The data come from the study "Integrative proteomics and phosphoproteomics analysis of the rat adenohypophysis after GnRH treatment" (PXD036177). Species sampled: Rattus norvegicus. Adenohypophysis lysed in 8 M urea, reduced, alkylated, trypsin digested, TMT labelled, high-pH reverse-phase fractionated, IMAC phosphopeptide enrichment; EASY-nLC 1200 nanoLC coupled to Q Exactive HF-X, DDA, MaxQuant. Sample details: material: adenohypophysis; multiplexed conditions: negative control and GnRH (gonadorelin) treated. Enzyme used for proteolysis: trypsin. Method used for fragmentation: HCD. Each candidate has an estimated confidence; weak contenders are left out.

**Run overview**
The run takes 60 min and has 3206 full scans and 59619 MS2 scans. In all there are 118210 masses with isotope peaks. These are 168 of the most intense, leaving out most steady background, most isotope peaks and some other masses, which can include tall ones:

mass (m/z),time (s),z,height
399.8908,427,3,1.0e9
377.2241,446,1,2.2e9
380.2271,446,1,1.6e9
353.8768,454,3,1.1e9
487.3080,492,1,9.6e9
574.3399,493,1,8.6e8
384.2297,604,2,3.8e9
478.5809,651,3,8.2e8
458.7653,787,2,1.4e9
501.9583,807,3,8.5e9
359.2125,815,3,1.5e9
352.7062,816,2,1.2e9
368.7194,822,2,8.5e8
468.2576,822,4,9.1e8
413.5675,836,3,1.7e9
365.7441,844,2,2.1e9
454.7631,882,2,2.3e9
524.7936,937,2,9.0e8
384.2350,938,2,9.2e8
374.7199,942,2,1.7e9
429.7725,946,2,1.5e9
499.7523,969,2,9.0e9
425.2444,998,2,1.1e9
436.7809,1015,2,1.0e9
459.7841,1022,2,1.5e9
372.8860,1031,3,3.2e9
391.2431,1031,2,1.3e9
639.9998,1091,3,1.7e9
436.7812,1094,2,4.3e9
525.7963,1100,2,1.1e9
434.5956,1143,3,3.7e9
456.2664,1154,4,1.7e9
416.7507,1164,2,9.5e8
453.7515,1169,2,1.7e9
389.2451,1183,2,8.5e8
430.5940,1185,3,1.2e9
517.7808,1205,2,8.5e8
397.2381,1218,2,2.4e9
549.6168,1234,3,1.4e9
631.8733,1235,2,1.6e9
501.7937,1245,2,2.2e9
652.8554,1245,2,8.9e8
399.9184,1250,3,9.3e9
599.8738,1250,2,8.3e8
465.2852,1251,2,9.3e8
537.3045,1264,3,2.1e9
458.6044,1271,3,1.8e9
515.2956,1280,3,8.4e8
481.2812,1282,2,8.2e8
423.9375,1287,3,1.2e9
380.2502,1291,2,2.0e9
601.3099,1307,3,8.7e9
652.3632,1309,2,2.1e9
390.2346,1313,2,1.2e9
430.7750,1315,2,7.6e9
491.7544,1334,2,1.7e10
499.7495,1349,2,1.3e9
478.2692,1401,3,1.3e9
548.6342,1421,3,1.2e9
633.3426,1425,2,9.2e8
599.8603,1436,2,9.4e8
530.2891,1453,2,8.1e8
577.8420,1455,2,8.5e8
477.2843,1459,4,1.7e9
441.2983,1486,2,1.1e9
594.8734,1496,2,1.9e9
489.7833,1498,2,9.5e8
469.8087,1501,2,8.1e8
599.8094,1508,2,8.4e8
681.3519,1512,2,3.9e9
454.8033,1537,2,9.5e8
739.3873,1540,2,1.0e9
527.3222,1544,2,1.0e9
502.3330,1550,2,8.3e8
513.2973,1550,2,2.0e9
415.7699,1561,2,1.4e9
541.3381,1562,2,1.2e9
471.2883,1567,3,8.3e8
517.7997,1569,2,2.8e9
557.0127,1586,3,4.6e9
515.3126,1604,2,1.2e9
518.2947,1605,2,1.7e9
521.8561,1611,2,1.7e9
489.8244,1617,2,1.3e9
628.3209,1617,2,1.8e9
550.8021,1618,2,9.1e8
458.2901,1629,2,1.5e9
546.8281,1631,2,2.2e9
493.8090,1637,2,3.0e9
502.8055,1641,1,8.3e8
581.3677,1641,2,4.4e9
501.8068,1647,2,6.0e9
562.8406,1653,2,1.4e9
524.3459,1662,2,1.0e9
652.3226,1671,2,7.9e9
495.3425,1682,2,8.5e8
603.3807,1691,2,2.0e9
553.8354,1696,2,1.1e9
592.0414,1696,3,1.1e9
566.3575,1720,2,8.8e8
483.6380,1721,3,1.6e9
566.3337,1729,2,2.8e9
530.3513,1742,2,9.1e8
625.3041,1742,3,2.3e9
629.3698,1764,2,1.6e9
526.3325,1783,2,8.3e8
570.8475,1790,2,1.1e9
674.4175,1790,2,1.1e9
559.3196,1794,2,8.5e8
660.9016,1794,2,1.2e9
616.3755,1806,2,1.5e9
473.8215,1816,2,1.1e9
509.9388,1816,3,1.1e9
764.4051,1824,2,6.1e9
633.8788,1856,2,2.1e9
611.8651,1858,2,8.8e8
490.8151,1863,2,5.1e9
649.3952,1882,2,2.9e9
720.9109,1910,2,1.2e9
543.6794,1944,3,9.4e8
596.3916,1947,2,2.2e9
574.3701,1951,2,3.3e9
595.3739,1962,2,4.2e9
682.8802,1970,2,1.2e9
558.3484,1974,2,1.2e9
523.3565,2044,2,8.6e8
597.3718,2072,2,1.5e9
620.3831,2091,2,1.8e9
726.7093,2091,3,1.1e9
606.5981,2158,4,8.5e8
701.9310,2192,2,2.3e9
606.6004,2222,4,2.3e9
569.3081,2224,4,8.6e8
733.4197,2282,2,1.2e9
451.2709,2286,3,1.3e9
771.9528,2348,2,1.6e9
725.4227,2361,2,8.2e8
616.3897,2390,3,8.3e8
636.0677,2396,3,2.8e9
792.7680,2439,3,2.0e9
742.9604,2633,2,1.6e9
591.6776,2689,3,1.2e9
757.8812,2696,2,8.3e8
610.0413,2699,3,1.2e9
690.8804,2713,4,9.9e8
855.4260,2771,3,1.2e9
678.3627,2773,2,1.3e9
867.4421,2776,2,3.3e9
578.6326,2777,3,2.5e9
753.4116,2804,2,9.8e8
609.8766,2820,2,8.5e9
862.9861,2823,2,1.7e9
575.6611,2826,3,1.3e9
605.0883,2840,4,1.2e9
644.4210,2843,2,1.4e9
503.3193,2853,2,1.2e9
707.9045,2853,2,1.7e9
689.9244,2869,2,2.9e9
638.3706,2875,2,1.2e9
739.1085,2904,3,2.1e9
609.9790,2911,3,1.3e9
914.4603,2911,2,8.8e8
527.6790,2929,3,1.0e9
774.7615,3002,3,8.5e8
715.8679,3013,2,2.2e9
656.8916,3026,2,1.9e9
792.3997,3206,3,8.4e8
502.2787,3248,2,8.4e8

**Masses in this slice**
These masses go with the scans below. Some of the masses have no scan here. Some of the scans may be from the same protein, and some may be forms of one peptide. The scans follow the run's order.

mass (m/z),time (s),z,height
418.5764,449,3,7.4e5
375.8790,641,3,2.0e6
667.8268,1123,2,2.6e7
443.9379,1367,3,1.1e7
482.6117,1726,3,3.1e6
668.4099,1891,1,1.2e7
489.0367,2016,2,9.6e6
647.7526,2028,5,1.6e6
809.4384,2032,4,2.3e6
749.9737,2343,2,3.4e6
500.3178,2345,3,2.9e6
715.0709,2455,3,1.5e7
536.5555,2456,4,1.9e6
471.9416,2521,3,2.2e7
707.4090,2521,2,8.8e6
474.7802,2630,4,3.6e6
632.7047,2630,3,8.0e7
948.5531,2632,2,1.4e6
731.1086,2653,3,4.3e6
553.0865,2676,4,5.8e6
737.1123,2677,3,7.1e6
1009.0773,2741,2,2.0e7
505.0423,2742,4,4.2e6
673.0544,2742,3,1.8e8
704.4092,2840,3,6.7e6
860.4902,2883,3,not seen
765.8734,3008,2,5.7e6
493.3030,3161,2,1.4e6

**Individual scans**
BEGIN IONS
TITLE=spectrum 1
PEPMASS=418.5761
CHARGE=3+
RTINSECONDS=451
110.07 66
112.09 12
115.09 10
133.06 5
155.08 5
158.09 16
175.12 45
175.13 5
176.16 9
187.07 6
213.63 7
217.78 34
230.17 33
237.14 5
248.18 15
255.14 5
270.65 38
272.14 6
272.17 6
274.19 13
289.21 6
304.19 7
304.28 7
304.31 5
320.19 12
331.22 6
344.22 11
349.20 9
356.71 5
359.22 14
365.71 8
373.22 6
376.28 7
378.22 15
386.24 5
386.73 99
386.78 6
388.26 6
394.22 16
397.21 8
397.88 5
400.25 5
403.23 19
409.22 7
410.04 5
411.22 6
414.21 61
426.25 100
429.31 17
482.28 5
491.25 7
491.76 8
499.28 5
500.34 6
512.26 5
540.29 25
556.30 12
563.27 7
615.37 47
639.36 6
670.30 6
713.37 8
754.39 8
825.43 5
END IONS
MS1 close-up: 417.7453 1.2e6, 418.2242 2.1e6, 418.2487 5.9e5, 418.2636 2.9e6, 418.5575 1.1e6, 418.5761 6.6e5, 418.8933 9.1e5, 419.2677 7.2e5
Identified fragments: 110.07 [imm H]; 112.09 [imm R-NH3]; 158.09 [y1-NH3]; 175.12 [y1]; 187.07 [int AD]; 230.17 [intact tag]; 237.14 [int VH]; 270.65 [y4^2]; 274.19 [y2]; 320.19 [y5^2]; 403.23 [y3]; 426.25 [b6^2]; 429.31 [b2]; 500.34 [b3]; 540.29 [y4]; 615.37 [b4]; 639.36 [y5]; 754.39 [y6]; 825.43 [y7]
Best hit: K[+229.1629]AADVHEVR
How sure: 90%
From: Pyruvate kinase PKM (Pkm, P11980)

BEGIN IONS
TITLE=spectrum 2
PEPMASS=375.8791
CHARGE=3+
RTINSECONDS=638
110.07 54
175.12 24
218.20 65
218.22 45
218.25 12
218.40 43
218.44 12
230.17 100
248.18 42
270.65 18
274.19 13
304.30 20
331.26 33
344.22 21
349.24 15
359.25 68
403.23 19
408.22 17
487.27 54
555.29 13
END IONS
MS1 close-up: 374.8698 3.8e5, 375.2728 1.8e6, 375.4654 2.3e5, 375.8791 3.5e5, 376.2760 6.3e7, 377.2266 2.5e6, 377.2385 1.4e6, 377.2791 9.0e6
Relative to scan 1, this peptide measures about 128.09 Da lighter. Shared peaks include scan 1's y1, y2, y3 and y4^2. Shifted by that mass: scan 1's b4 to 487.27 (b3 here).
Identified fragments: 110.07 [imm H]; 175.12 [y1]; 230.17 [intact tag]; 270.65 [y4^2]; 274.19 [y2]; 403.23 [y3]; 487.27 [b3]
Best hit: [+229.1629]-AADVHEVR
How sure: 99%
From: Pyruvate kinase PKM (Pkm, P11980)

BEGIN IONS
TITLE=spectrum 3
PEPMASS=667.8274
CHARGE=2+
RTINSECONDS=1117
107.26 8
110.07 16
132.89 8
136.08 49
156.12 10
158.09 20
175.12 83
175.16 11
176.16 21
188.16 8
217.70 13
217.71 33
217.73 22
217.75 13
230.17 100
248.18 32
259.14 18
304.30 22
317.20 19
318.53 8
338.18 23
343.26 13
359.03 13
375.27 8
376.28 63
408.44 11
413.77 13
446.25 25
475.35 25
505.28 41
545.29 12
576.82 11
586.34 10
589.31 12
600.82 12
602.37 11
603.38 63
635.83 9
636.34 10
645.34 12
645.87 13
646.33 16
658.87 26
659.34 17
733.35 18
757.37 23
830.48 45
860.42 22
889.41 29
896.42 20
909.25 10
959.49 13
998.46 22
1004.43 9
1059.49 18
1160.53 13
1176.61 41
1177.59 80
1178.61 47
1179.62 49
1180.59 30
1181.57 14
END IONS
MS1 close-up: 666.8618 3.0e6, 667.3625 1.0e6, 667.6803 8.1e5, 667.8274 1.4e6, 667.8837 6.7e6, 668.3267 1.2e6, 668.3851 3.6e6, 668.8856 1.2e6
Identified fragments: 136.08 [imm Y]; 158.09 [y1-NH3]; 175.12 [y1]; 230.17 [intact tag]; 259.14 [y2-NH3]; 446.25 [b2]; 646.33 [b4]; 733.35 [b5]; 889.41 [y7]; 896.42 [b6]; 1004.43 [y8]; 1059.49 [b7]; 1160.53 [b8]
Best hit: [+229.1629]-TDEASYYTR
How sure: 99%
From: C3H1-type domain-containing protein (Zc3h11a, A0ABK0LL44)
Probably co-isolated: [+229.1629]-SSTPEEVK[+229.1629] (2+), giving 376.28 [y1]; 475.35 [y2]; 505.28 [b3]; 830.48 [y5]; 860.42 [b6]; 959.49 [b7]

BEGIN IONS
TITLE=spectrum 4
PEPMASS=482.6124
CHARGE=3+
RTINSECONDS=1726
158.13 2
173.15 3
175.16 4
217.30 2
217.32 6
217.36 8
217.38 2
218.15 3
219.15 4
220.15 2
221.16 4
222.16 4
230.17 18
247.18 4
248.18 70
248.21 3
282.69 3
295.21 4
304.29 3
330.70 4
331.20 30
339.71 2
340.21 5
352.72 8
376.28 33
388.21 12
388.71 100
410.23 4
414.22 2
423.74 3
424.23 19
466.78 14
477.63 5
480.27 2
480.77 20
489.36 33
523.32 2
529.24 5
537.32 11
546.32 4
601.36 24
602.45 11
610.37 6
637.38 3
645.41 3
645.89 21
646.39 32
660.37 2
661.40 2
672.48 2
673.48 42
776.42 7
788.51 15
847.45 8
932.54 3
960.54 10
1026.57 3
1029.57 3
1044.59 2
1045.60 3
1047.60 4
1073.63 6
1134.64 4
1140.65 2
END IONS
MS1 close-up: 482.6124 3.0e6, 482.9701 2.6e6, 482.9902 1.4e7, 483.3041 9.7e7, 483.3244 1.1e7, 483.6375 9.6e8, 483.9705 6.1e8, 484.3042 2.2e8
Identified fragments: none made
Best hit: unidentified

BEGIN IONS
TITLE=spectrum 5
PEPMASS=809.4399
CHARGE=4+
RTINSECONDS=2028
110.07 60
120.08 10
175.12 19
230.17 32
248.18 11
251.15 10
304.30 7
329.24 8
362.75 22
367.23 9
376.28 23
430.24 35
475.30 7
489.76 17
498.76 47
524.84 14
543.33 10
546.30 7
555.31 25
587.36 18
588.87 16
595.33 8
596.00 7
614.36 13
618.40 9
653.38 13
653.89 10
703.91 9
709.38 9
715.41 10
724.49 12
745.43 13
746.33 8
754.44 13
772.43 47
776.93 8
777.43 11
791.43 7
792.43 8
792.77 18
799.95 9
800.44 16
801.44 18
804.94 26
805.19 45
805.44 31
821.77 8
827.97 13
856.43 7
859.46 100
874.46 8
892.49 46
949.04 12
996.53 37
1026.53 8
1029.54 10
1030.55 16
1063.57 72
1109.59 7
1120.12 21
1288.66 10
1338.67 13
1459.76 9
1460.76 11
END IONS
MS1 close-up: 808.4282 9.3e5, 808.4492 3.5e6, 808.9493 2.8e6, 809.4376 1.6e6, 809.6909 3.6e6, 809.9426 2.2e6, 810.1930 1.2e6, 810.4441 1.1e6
Identified fragments: 110.07 [imm H]; 120.08 [imm F]; 175.12 [y1]; 230.17 [intact tag]; 251.15 [int IH]; 362.75 [b2^2]; 367.23 [b1]; 430.24 [y4]; 475.30 [b5^2]; 489.76 [y10-H2O^2]; 498.76 [y10^2]; 524.84 [b6^2]; 543.33 [y5]; 546.30 [y11-H2O^2]; 555.31 [y11^2]; 588.87 [b7^2]; 595.33 [b12^3]; 614.36 [y6]; 653.38 [b8^2]; 703.91 [b9^2]; 709.38 [b16^3]; 715.41 [y7]; 724.49 [b2]; 745.43 [b10-H2O^2]; 754.44 [b10^2]; 772.43 [y8]; 792.77 [b18^3]; 804.94 [p-H2O^4]; 805.19 [p-NH3^4]; 805.44 [p-NH3^4 isotope]; 821.77 [b19^3]; 827.97 [b11^2]; 859.46 [y9]; 874.46 [b21^3]; 892.49 [b12^2]; 949.04 [b13^2]; 996.53 [y10]; 1063.57 [b16^2]; 1120.12 [b17^2]; 1338.67 [y14]
Best hit: [+229.1629]-HK[+229.1629]PGAVQETTFELGGDIHSGTALPASR
How sure: 99%
From: Afadin (Afdn, O35889)

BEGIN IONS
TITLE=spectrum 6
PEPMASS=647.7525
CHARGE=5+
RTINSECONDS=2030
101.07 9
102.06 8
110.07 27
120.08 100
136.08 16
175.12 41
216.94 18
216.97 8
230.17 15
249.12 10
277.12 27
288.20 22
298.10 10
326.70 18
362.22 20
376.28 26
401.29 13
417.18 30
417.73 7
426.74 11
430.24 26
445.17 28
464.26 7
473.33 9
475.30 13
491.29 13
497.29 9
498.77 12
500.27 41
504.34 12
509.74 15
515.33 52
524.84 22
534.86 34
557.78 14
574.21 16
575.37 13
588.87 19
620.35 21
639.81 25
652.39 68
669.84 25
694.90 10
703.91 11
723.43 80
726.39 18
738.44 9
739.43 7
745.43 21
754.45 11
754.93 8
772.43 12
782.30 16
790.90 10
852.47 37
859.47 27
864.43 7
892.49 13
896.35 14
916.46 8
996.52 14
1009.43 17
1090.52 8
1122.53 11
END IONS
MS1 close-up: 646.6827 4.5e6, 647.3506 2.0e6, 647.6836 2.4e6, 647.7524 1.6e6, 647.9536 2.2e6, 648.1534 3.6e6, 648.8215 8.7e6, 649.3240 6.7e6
The same neutral mass as scan 5, in a different charge state and at about the same time. The peaks in common include scan 5's b10^2, b12^2, y1, y4, y8, y9, y10 and y10^2.
Identified fragments: 101.07 [imm Q]; 102.06 [imm E]; 110.07 [imm H]; 120.08 [imm F]; 175.12 [y1]; 230.17 [intact tag]; 430.24 [y4]; 475.30 [b5^2]; 498.77 [y10^2]; 524.84 [b6^2]; 588.87 [b7^2]; 669.84 [y14^2]; 694.90 [b9-H2O^2]; 703.91 [b9^2]; 726.39 [y15^2]; 745.43 [b10-H2O^2]; 754.45 [b10^2]; 772.43 [y8]; 790.90 [y16^2]; 859.47 [y9]; 864.43 [y17^2]; 892.49 [b12^2]; 996.52 [y10]
Best hit: [+229.1629]-HK[+229.1629]PGAVQETTFELGGDIHSGTALPASR
How sure: 99%
From: Afadin (Afdn, O35889)

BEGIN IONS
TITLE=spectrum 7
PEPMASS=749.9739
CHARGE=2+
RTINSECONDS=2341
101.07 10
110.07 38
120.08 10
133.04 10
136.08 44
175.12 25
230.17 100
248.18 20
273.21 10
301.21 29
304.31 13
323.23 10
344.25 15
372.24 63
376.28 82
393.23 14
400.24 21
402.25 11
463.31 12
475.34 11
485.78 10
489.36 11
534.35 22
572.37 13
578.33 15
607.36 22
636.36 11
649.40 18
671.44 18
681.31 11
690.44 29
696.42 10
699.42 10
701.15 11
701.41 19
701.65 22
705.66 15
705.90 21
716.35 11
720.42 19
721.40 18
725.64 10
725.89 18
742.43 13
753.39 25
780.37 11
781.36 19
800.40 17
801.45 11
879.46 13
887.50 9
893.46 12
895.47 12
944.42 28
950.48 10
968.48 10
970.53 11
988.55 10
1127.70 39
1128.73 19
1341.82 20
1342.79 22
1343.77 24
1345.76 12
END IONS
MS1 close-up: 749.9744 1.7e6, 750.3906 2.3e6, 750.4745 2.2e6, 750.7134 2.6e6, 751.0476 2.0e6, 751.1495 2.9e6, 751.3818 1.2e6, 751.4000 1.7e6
Identified fragments: 230.17 [intact tag]; 273.21 [a1]; 301.21 [b1]; 344.25 [a2]; 372.24 [b2]; 376.28 [y1]; 534.35 [y3]; 690.44 [y5]; 696.42 [b6]; 1127.70 [y10]
Best hit: [+229.1629]-AAPGGLIGVGTK[+229.1629]
How sure: 99%
From: Eukaryotic translation initiation factor 2 subunit 3, X-linked (Eif2s3, P81795) (or a close relative)

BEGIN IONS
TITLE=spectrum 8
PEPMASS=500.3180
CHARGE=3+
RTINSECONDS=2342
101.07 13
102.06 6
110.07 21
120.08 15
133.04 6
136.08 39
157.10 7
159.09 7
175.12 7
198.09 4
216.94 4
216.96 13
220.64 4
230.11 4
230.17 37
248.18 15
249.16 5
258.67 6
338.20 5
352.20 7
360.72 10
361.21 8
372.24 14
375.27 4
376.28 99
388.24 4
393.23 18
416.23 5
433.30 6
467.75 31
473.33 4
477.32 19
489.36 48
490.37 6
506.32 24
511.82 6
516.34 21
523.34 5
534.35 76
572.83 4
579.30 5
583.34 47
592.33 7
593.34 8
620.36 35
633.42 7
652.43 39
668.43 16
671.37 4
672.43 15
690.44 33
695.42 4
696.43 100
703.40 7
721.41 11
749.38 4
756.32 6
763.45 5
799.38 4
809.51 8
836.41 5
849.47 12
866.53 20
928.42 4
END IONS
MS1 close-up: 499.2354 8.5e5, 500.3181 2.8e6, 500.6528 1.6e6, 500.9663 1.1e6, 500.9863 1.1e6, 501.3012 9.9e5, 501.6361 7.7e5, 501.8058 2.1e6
The same neutral mass as scan 7, in a different charge state and at about the same time. Shared peaks include that scan's b2, b6, y1, y3 and y5.
Identified fragments: 157.10 [int GV]; 230.17 [intact tag]; 258.67 [y3-H2O^2]; 372.24 [b2]; 376.28 [y1]; 477.32 [y2]; 516.34 [y3-H2O]; 534.35 [y3]; 583.34 [b5]; 633.42 [y4]; 668.43 [a6]; 672.43 [y5-H2O]; 690.44 [y5]; 696.43 [b6]; 809.51 [b7]; 866.53 [b8]
Best hit: [+229.1629]-AAPGGLIGVGTK[+229.1629]
How sure: 99%
From: Eukaryotic translation initiation factor 2 subunit 3, X-linked (Eif2s3, P81795) (or a close relative)

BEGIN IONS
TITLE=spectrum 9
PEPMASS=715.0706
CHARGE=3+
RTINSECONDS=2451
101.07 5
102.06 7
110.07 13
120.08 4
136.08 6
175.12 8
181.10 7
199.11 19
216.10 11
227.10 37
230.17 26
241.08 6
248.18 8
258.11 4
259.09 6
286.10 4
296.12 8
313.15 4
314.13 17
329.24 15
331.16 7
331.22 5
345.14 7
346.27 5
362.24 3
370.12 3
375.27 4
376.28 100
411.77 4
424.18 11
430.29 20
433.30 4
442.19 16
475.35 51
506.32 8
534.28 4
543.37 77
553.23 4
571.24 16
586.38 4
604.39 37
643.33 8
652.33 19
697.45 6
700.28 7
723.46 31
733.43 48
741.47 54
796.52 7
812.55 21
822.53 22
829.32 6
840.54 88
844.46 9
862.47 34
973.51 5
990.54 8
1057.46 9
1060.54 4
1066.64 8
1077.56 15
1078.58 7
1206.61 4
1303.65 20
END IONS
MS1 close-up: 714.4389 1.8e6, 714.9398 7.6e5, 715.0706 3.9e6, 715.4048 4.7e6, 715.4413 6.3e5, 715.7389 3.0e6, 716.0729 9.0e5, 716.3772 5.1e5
Identified fragments: 101.07 [imm Q]; 102.06 [imm E]; 181.10 [int PT-H2O]; 199.11 [int PT]; 216.10 [int SQ]; 227.10 [int PE]; 230.17 [intact tag]; 241.08 [int EE-H2O]; 258.11 [int QE]; 259.09 [int EE]; 296.12 [int PES-H2O]; 314.13 [int PES]; 331.22 [b1]; 345.14 [int ESQ]; 376.28 [y1]; 430.29 [b2]; 442.19 [int PESQ]; 475.35 [y2]; 543.37 [b3]; 571.24 [int PESQE]; 586.38 [y3-H2O]; 604.39 [y3]; 643.33 [y9-H2O^2]; 652.33 [y9^2]; 700.28 [int PESQEE]; 723.46 [b5-H2O]; 733.43 [y4]; 741.47 [b5]; 812.55 [a6]; 822.53 [b6-H2O]; 840.54 [b6]; 844.46 [y5-H2O]; 862.47 [y5]; 973.51 [y6-NH3]; 990.54 [y6]; 1060.54 [y7-NH3]; 1066.64 [b8]; 1077.56 [y7]; 1206.61 [y8]
Best hit: [+229.1629]-TVLPTVPESQEEEVK[+229.1629]
How sure: 99%
From: C3H1-type domain-containing protein (Zc3h11a, A0ABK0LL44)

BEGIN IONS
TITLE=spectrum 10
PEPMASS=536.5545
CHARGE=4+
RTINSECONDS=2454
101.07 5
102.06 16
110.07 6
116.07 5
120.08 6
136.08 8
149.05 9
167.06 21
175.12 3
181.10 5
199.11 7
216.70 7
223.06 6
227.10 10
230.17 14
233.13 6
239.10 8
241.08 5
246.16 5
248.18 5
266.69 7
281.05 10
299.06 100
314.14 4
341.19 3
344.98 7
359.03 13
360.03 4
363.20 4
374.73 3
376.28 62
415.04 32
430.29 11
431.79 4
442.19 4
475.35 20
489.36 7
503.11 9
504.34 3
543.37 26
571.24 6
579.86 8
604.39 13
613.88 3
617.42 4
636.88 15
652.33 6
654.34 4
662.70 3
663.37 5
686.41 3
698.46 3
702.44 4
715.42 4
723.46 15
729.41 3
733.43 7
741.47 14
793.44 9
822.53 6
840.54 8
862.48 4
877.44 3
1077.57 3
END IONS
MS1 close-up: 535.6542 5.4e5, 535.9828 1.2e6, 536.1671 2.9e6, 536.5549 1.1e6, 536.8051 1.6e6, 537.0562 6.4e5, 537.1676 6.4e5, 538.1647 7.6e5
Same neutral mass as scan 9, at another charge and at about the same time. Shared peaks include that scan's b6, y1, y2, y3, y4, y5, y7 and y9^2.
Identified fragments: 101.07 [imm Q]; 102.06 [imm E]; 230.17 [intact tag]; 314.14 [int PES]; 376.28 [y1]; 430.29 [b2]; 442.19 [int PESQ]; 475.35 [y2]; 543.37 [b3]; 571.24 [int PESQE]; 604.39 [y3]; 652.33 [y9^2]; 715.42 [y4-H2O]; 723.46 [b5-H2O]; 733.43 [y4]; 741.47 [b5]; 822.53 [b6-H2O]; 840.54 [b6]; 862.48 [y5]; 1077.57 [y7]
Best hit: [+229.1629]-TVLPTVPESQEEEVK[+229.1629]
How sure: 99%
From: C3H1-type domain-containing protein (Zc3h11a, A0ABK0LL44)

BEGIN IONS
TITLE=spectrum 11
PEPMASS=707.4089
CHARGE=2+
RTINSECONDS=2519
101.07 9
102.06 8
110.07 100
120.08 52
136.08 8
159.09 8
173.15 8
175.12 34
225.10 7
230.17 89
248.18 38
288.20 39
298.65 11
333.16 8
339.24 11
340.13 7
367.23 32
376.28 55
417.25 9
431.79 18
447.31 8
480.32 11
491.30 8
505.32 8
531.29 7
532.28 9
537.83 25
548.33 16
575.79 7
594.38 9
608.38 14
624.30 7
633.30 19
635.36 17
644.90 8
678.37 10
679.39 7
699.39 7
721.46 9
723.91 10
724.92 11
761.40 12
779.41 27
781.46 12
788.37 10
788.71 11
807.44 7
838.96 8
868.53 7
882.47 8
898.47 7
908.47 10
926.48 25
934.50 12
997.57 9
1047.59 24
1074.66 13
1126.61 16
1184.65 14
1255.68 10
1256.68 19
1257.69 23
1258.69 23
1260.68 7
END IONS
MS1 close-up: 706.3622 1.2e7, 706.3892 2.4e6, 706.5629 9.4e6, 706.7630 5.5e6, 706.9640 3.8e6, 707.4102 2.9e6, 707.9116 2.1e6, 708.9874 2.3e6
Identified fragments: 101.07 [imm Q]; 102.06 [imm E]; 110.07 [imm H]; 120.08 [imm F]; 175.12 [y1]; 230.17 [intact tag]; 288.20 [y2]; 339.24 [a1]; 367.23 [b1]; 417.25 [y3]; 480.32 [b2]; 608.38 [b3]; 721.46 [b4]; 868.53 [b5]; 934.50 [y7]; 997.57 [b6]; 1047.59 [y8]; 1126.61 [b7]
Best hit: [+229.1629]-HLQLFEELR
How sure: 99%
From: a variant or close relative of Pyruvate kinase PKM (Pkm, P11980)

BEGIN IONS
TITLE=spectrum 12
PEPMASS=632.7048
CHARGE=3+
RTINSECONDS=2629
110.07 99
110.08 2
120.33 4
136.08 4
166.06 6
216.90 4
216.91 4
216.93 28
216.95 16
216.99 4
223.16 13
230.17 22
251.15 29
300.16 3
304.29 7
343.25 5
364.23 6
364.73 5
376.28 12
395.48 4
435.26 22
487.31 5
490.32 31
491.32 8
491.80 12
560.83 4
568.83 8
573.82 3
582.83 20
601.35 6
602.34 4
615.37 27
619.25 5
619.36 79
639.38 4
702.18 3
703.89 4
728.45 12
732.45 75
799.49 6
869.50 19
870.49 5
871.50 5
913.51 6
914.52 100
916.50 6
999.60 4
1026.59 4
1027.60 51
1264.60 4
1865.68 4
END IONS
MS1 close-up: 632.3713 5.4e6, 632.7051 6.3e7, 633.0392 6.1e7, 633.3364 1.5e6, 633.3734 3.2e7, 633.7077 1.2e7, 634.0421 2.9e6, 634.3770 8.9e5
Identified fragments: 110.07 [imm H]; 223.16 [int LH-CO]; 230.17 [intact tag]; 251.15 [int LH]; 300.16 [int LAD]; 343.25 [b1]; 364.23 [int LHL]; 376.28 [y1]; 435.26 [y5^2]; 487.31 [b3]; 490.32 [y2]; 491.80 [y6^2]; 573.82 [b9-H2O^2]; 582.83 [b9^2]; 601.35 [y3-H2O]; 602.34 [y3-NH3]; 615.37 [b4]; 619.36 [y3]; 639.38 [b10^2]; 703.89 [b11^2]; 728.45 [b5]; 732.45 [y4]; 799.49 [b6]; 869.50 [y5]; 914.52 [b7]; 999.60 [a8]; 1027.60 [b8]
Best hit: [+229.1629]-LGSQLADLHLENK[+229.1629]
How sure: 99%
From: protein-ribulosamine 3-kinase (Fn3krp, F7F739)

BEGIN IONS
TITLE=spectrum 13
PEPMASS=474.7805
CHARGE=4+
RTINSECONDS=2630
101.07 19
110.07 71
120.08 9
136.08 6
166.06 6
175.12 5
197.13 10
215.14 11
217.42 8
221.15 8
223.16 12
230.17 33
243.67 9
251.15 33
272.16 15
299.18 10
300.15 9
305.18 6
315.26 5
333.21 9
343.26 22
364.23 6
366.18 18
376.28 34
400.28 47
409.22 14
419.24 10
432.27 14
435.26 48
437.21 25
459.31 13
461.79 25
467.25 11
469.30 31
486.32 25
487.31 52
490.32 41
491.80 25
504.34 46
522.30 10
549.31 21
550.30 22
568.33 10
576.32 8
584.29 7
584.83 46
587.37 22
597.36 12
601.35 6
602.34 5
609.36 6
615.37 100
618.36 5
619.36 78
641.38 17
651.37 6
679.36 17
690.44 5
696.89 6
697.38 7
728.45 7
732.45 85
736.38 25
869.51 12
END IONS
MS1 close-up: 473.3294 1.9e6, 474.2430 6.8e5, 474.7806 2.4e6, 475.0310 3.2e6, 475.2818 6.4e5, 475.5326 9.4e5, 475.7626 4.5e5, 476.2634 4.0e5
The same neutral mass as scan 12, in a different charge state and at about the same time. The peaks in common include that scan's b5, y1, y2, y3, y4, y5, y5^2 and y6^2.
Identified fragments: 101.07 [imm Q]; 110.07 [imm H]; 223.16 [int LH-CO]; 230.17 [intact tag]; 251.15 [int LH]; 300.15 [int LAD]; 315.26 [a1]; 343.26 [b1]; 364.23 [int LHL]; 366.18 [int DLH]; 376.28 [y1]; 400.28 [b2]; 435.26 [y5^2]; 437.21 [int ADLH]; 459.31 [a3]; 469.30 [b3-H2O]; 487.31 [b3]; 490.32 [y2]; 491.80 [y6^2]; 549.31 [y7^2]; 576.32 [y8-NH3^2]; 584.83 [y8^2]; 587.37 [a4]; 597.36 [b4-H2O]; 601.35 [y3-H2O]; 602.34 [y3-NH3]; 615.37 [b4]; 619.36 [y3]; 641.38 [y9^2]; 696.89 [y10-NH3^2]; 728.45 [b5]; 732.45 [y4]; 869.51 [y5]
Best hit: [+229.1629]-LGSQLADLHLENK[+229.1629]
How sure: 99%
From: protein-ribulosamine 3-kinase (Fn3krp, F7F739)

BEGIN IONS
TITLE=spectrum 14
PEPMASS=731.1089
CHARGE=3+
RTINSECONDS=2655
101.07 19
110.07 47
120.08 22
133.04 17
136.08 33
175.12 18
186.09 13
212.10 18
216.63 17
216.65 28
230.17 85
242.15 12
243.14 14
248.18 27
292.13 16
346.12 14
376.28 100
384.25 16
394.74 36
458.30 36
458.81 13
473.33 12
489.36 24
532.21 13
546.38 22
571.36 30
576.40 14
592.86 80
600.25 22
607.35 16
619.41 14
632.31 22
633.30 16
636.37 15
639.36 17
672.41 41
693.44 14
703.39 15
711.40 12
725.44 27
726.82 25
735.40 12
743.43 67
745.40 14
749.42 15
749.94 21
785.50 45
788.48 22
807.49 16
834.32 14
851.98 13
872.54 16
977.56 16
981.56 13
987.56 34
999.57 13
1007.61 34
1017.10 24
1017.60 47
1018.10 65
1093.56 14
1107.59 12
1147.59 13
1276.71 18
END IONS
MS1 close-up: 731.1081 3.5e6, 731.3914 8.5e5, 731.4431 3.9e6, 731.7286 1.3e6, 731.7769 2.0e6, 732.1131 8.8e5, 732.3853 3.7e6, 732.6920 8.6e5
Identified fragments: 120.08 [imm F]; 230.17 [intact tag]; 376.28 [y1]; 458.30 [b5^2]; 489.36 [y2]; 546.38 [y3]; 592.86 [b8^2]; 636.37 [b9^2]; 693.44 [y4]; 749.94 [b11^2]; 807.49 [y5]; 851.98 [b13^2]; 1007.61 [y7]; 1276.71 [y10]
Best hit: [+229.1629]-GASLK[+229.1629]PGDSLNFGIK[+229.1629]
How sure: 99%
From: C3H1-type domain-containing protein (Zc3h11a, A0ABK0LL44)

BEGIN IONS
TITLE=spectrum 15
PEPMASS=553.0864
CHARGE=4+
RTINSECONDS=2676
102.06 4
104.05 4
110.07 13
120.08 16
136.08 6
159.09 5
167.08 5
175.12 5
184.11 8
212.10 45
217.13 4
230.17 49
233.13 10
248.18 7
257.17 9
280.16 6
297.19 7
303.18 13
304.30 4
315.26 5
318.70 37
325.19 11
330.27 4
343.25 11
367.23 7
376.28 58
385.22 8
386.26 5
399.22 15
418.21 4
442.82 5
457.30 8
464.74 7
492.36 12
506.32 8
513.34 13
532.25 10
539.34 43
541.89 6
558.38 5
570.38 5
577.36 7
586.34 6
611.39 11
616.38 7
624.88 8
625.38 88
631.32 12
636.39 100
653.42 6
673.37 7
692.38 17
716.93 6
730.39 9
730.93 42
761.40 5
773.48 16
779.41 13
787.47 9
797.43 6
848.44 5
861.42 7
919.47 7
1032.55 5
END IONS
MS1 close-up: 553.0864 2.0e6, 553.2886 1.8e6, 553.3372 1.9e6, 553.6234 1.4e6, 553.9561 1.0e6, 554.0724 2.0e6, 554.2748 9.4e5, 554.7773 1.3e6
Identified fragments: 136.08 [imm Y]; 184.11 [int PN-CO]; 212.10 [int PN]; 230.17 [intact tag]; 315.26 [a1]; 318.70 [y3^2]; 325.19 [int PNI]; 343.25 [b1]; 376.28 [y1]; 506.32 [b2]; 539.34 [y2]; 558.38 [int SLK[+229.1629]]; 577.36 [b3]; 625.38 [b7^2]; 636.39 [y3]; 692.38 [b4]; 730.93 [b9^2]; 761.40 [b5-H2O]; 779.41 [b5]; 787.47 [b10^2]
Best hit: [+229.1629]-IYADSLK[+229.1629]PNIPYK[+229.1629]
How sure: 99%
From: Afadin (Afdn, O35889)

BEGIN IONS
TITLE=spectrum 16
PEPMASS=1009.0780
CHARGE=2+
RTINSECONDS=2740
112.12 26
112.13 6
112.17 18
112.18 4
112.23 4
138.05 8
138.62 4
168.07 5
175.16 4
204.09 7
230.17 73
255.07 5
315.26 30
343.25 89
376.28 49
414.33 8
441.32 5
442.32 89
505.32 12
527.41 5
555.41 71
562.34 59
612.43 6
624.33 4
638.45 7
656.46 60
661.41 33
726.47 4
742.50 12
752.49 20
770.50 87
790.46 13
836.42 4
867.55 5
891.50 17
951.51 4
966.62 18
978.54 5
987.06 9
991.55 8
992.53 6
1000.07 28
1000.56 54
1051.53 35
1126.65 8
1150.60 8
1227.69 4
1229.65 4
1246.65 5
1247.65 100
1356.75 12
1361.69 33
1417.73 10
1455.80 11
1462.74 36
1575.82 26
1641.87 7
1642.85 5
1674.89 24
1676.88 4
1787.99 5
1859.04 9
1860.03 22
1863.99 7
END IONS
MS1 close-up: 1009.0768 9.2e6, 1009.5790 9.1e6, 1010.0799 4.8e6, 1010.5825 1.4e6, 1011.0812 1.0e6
Identified fragments: 230.17 [intact tag]; 315.26 [a1]; 343.25 [b1]; 376.28 [y1]; 414.33 [a2]; 442.32 [b2]; 505.32 [y2]; 527.41 [a3]; 555.41 [b3]; 562.34 [y3]; 624.33 [y9^2]; 638.45 [b4-H2O]; 656.46 [b4]; 661.41 [y4]; 742.50 [a5]; 752.49 [b5-H2O]; 770.50 [b5]; 790.46 [y5]; 867.55 [b6]; 891.50 [y6]; 966.62 [b7]; 1000.07 [p-H2O^2]; 1000.56 [p-NH3^2]; 1051.53 [y7]; 1126.65 [b8]; 1150.60 [y8]; 1227.69 [b9]; 1229.65 [y9-H2O]; 1247.65 [y9]; 1356.75 [b10]; 1361.69 [y10]; 1455.80 [b11]; 1462.74 [y11]; 1575.82 [y12]; 1641.87 [b13]; 1674.89 [y13]
Best hit: [+229.1629]-IVLTNPVC[+57.0215]TEVGEK[+229.1629]
How sure: 99%
From: Eukaryotic translation initiation factor 2 subunit 3, X-linked (Eif2s3, P81795) (or a close relative)

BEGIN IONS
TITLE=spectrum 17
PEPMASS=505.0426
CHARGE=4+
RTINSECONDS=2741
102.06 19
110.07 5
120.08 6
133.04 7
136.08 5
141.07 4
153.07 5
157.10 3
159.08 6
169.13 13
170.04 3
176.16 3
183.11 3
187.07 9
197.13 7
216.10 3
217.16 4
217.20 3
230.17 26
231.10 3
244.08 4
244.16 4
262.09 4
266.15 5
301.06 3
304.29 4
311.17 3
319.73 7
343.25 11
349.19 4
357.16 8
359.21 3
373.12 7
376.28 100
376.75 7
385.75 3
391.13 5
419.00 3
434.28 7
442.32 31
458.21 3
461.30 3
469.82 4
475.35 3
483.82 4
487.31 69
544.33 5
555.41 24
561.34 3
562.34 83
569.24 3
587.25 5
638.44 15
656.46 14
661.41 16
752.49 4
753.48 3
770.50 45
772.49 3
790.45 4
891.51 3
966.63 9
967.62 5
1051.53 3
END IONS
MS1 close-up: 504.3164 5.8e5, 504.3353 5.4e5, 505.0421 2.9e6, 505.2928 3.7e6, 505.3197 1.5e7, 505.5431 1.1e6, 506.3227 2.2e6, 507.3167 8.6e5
The same neutral mass as scan 16, in a different charge state and at about the same time. The peaks in common include that scan's b3, b4, b5, y1, y3, y4, y5 and y7.
Identified fragments: 102.06 [imm E]; 133.04 [imm C(cam)]; 157.10 [int VG]; 159.08 [int GE-CO]; 169.13 [int PV-CO]; 187.07 [int GE]; 197.13 [int PV]; 216.10 [int TN]; 230.17 [intact tag]; 231.10 [int TE]; 244.08 [int C[+57.0215]T-H2O]; 244.16 [y2-H2O^2]; 262.09 [int C[+57.0215]T]; 311.17 [int NPV]; 343.25 [b1]; 357.16 [int PVC[+57.0215]]; 373.12 [int C[+57.0215]TE-H2O]; 376.28 [y1]; 391.13 [int C[+57.0215]TE]; 442.32 [b2]; 458.21 [int PVC[+57.0215]T]; 487.31 [y2-H2O]; 544.33 [y3-H2O]; 555.41 [b3]; 562.34 [y3]; 587.25 [int PVC[+57.0215]TE]; 638.44 [b4-H2O]; 656.46 [b4]; 661.41 [y4]; 752.49 [b5-H2O]; 770.50 [b5]; 790.45 [y5]; 1051.53 [y7]
Best hit: [+229.1629]-IVLTNPVC[+57.0215]TEVGEK[+229.1629]
How sure: 99%
From: Eukaryotic translation initiation factor 2 subunit 3, X-linked (Eif2s3, P81795) (or a close relative)

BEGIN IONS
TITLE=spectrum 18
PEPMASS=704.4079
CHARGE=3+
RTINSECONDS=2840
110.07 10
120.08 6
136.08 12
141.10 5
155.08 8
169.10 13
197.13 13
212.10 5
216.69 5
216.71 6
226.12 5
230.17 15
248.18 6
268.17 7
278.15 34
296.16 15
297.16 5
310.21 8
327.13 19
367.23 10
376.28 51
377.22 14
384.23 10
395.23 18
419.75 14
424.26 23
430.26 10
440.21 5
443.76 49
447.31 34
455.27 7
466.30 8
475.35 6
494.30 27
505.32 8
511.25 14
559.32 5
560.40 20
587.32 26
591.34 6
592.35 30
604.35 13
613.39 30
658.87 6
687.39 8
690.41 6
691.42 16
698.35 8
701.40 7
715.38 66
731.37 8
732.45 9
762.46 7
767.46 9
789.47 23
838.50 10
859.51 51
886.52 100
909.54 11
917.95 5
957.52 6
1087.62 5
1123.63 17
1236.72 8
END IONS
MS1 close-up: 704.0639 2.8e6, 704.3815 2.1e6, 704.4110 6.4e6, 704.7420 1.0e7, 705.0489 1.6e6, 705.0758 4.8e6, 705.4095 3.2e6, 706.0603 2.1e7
Identified fragments: none made
Best hit: no reliable match

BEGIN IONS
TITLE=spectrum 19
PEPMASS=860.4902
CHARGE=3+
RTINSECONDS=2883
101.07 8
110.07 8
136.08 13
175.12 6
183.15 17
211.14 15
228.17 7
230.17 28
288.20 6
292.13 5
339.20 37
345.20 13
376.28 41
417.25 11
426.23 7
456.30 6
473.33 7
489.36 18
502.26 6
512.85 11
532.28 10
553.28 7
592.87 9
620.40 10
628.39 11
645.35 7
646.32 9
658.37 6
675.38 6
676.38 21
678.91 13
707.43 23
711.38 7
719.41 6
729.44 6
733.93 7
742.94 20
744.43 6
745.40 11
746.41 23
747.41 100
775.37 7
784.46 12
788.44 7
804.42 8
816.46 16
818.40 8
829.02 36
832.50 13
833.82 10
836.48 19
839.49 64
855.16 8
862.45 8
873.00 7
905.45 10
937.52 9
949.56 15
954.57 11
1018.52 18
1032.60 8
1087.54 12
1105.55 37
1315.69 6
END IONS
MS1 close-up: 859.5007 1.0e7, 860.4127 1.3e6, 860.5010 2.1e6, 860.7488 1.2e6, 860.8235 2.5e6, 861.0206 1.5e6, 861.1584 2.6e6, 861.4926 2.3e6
Identified fragments: 101.07 [imm Q]; 230.17 [intact tag]; 376.28 [y1]; 456.30 [b5^2]; 489.36 [y2]; 512.85 [b6^2]; 592.87 [b7^2]; 620.40 [y3]; 628.39 [b8^2]; 707.43 [y4]; 836.48 [y5]; 949.56 [y6]
Best hit: [+229.1629]-AGK[+229.1629]PVIC[+57.0215]ANQMLESMIK[+229.1629] with an M+2 precursor
How sure: 50%
Other candidates: [+229.1629]-AGK[+229.1629]PVIC[+57.0215]AN[+0.9840]QMLESMIK[+229.1629] with an M+1 precursor (40%); [+229.1629]-AGK[+229.1629]PVIC[+57.0215]ANQ[+0.9840]MLESMIK[+229.1629] with an M+1 precursor (10%)
Either deamidation, or the instrument picked a heavier isotope.
From: a variant or close relative of Pyruvate kinase PKM (Pkm, P11980)

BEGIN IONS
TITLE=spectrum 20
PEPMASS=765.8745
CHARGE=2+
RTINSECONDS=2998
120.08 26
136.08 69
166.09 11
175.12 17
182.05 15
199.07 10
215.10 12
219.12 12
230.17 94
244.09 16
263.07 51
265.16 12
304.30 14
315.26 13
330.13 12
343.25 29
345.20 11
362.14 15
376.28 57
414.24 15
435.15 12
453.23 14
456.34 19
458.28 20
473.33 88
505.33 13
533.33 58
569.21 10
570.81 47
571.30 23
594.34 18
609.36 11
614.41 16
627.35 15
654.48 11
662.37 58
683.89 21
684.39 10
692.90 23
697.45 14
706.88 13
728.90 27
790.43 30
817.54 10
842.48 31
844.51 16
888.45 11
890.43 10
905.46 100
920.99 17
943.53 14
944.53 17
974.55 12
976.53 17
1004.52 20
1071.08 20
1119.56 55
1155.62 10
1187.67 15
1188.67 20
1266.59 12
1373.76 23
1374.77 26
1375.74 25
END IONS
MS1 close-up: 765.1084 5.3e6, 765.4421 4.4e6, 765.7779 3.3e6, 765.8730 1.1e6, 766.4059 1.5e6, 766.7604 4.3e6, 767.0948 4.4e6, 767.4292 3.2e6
Identified fragments: 120.08 [imm F]; 166.09 [y1]; 230.17 [intact tag]; 265.16 [y2]; 330.13 [int DVD]; 362.14 [int VDM[+15.9949]]; 505.33 [a3]; 533.33 [b3]; 662.37 [b4]; 790.43 [b5]; 905.46 [b6]; 976.53 [a7]; 1004.52 [b7]; 1119.56 [b8]; 1266.59 [b9]
Best hit: [+229.1629]-FGVEQDVDM[+15.9949]VF
How sure: 99%
From: Pyruvate kinase PKM (Pkm, P11980)

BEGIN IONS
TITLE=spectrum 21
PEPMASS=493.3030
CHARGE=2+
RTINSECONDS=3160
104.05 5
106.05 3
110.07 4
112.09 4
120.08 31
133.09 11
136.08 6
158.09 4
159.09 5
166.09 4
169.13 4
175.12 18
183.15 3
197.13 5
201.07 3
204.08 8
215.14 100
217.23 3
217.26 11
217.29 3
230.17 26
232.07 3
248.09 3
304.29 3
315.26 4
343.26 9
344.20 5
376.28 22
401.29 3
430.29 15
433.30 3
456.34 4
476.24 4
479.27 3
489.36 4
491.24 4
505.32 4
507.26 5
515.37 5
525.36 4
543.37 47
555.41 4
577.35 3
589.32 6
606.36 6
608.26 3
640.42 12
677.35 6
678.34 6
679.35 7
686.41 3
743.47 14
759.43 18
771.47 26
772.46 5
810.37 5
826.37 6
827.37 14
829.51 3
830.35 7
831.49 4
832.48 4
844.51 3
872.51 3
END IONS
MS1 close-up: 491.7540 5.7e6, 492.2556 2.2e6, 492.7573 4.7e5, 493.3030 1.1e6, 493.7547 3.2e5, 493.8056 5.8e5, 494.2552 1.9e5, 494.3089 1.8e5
Identified fragments: 104.05 [imm M]; 197.13 [y2-H2O]; 215.14 [y2]; 230.17 [intact tag]; 315.26 [a1]; 343.26 [b1]; 430.29 [b2]; 515.37 [a3]; 525.36 [b3-H2O]; 543.37 [b3]; 640.42 [b4]; 743.47 [a5]; 771.47 [b5]
Best hit: [+229.1629]-LSLPMPV
How sure: 45%
From: ER lumen protein-retaining receptor (Kdelr3, F1LPB5), if the peptide is right

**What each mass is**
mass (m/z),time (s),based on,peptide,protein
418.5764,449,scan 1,K[+229.1629]AADVHEVR,Pkm
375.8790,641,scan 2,[+229.1629]-AADVHEVR,Pkm
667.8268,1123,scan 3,[+229.1629]-TDEASYYTR,Zc3h11a
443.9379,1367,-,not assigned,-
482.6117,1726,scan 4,not assigned,-
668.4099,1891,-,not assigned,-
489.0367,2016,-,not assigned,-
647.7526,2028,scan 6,[+229.1629]-HK[+229.1629]PGAVQETTFELGGDIHSGTALPASR,Afdn
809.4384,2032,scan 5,[+229.1629]-HK[+229.1629]PGAVQETTFELGGDIHSGTALPASR,Afdn
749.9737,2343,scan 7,[+229.1629]-AAPGGLIGVGTK[+229.1629],Eif2s3 (or a close relative)
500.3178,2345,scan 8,[+229.1629]-AAPGGLIGVGTK[+229.1629],Eif2s3 (or a close relative)
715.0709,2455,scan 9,[+229.1629]-TVLPTVPESQEEEVK[+229.1629],Zc3h11a
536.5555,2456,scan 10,[+229.1629]-TVLPTVPESQEEEVK[+229.1629],Zc3h11a
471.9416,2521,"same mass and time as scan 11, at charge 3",[+229.1629]-HLQLFEELR,a variant or close relative of Pkm
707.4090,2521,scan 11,[+229.1629]-HLQLFEELR,a variant or close relative of Pkm
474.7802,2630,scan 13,[+229.1629]-LGSQLADLHLENK[+229.1629],Fn3krp
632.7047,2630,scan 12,[+229.1629]-LGSQLADLHLENK[+229.1629],Fn3krp
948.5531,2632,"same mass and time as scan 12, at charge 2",[+229.1629]-LGSQLADLHLENK[+229.1629],Fn3krp
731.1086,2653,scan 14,[+229.1629]-GASLK[+229.1629]PGDSLNFGIK[+229.1629],Zc3h11a
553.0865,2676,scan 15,[+229.1629]-IYADSLK[+229.1629]PNIPYK[+229.1629],Afdn
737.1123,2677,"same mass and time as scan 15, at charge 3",[+229.1629]-IYADSLK[+229.1629]PNIPYK[+229.1629],Afdn
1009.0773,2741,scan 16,[+229.1629]-IVLTNPVC[+57.0215]TEVGEK[+229.1629],Eif2s3 (or a close relative)
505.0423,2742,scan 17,[+229.1629]-IVLTNPVC[+57.0215]TEVGEK[+229.1629],Eif2s3 (or a close relative)
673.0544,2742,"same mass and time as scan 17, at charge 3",[+229.1629]-IVLTNPVC[+57.0215]TEVGEK[+229.1629],Eif2s3 (or a close relative)
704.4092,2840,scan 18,not assigned,-
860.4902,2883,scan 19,[+229.1629]-AGK[+229.1629]PVIC[+57.0215]ANQMLESMIK[+229.1629] with an M+2 precursor (uncertain),a variant or close relative of Pkm
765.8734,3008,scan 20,[+229.1629]-FGVEQDVDM[+15.9949]VF,Pkm
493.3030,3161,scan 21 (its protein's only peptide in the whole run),[+229.1629]-LSLPMPV (only a guess),"Kdelr3, if the peptide is right (rests on one peptide)"

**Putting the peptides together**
- Scans 1, 2, 11, 19 and 20: 5 peptides of Pyruvate kinase PKM (Pkm, P11980) or of its close relatives.
- Scans 3, 9, 10 and 14: 3 peptides of C3H1-type domain-containing protein (Zc3h11a, A0ABK0LL44). These scans cover residues 114-128, 215-229 and 580-588 of its 807 residues.
- Scans 5, 6 and 15: 2 peptides of Afadin (Afdn, O35889). These scans cover residues 252-264 and 524-550 of its 1829 residues.
- Scans 7, 8, 16 and 17: 2 peptides of Eukaryotic translation initiation factor 2 subunit 3, X-linked (Eif2s3, P81795). These scans cover residues 331-342 and 427-440 of its 472 residues. Each could also come from a close relative.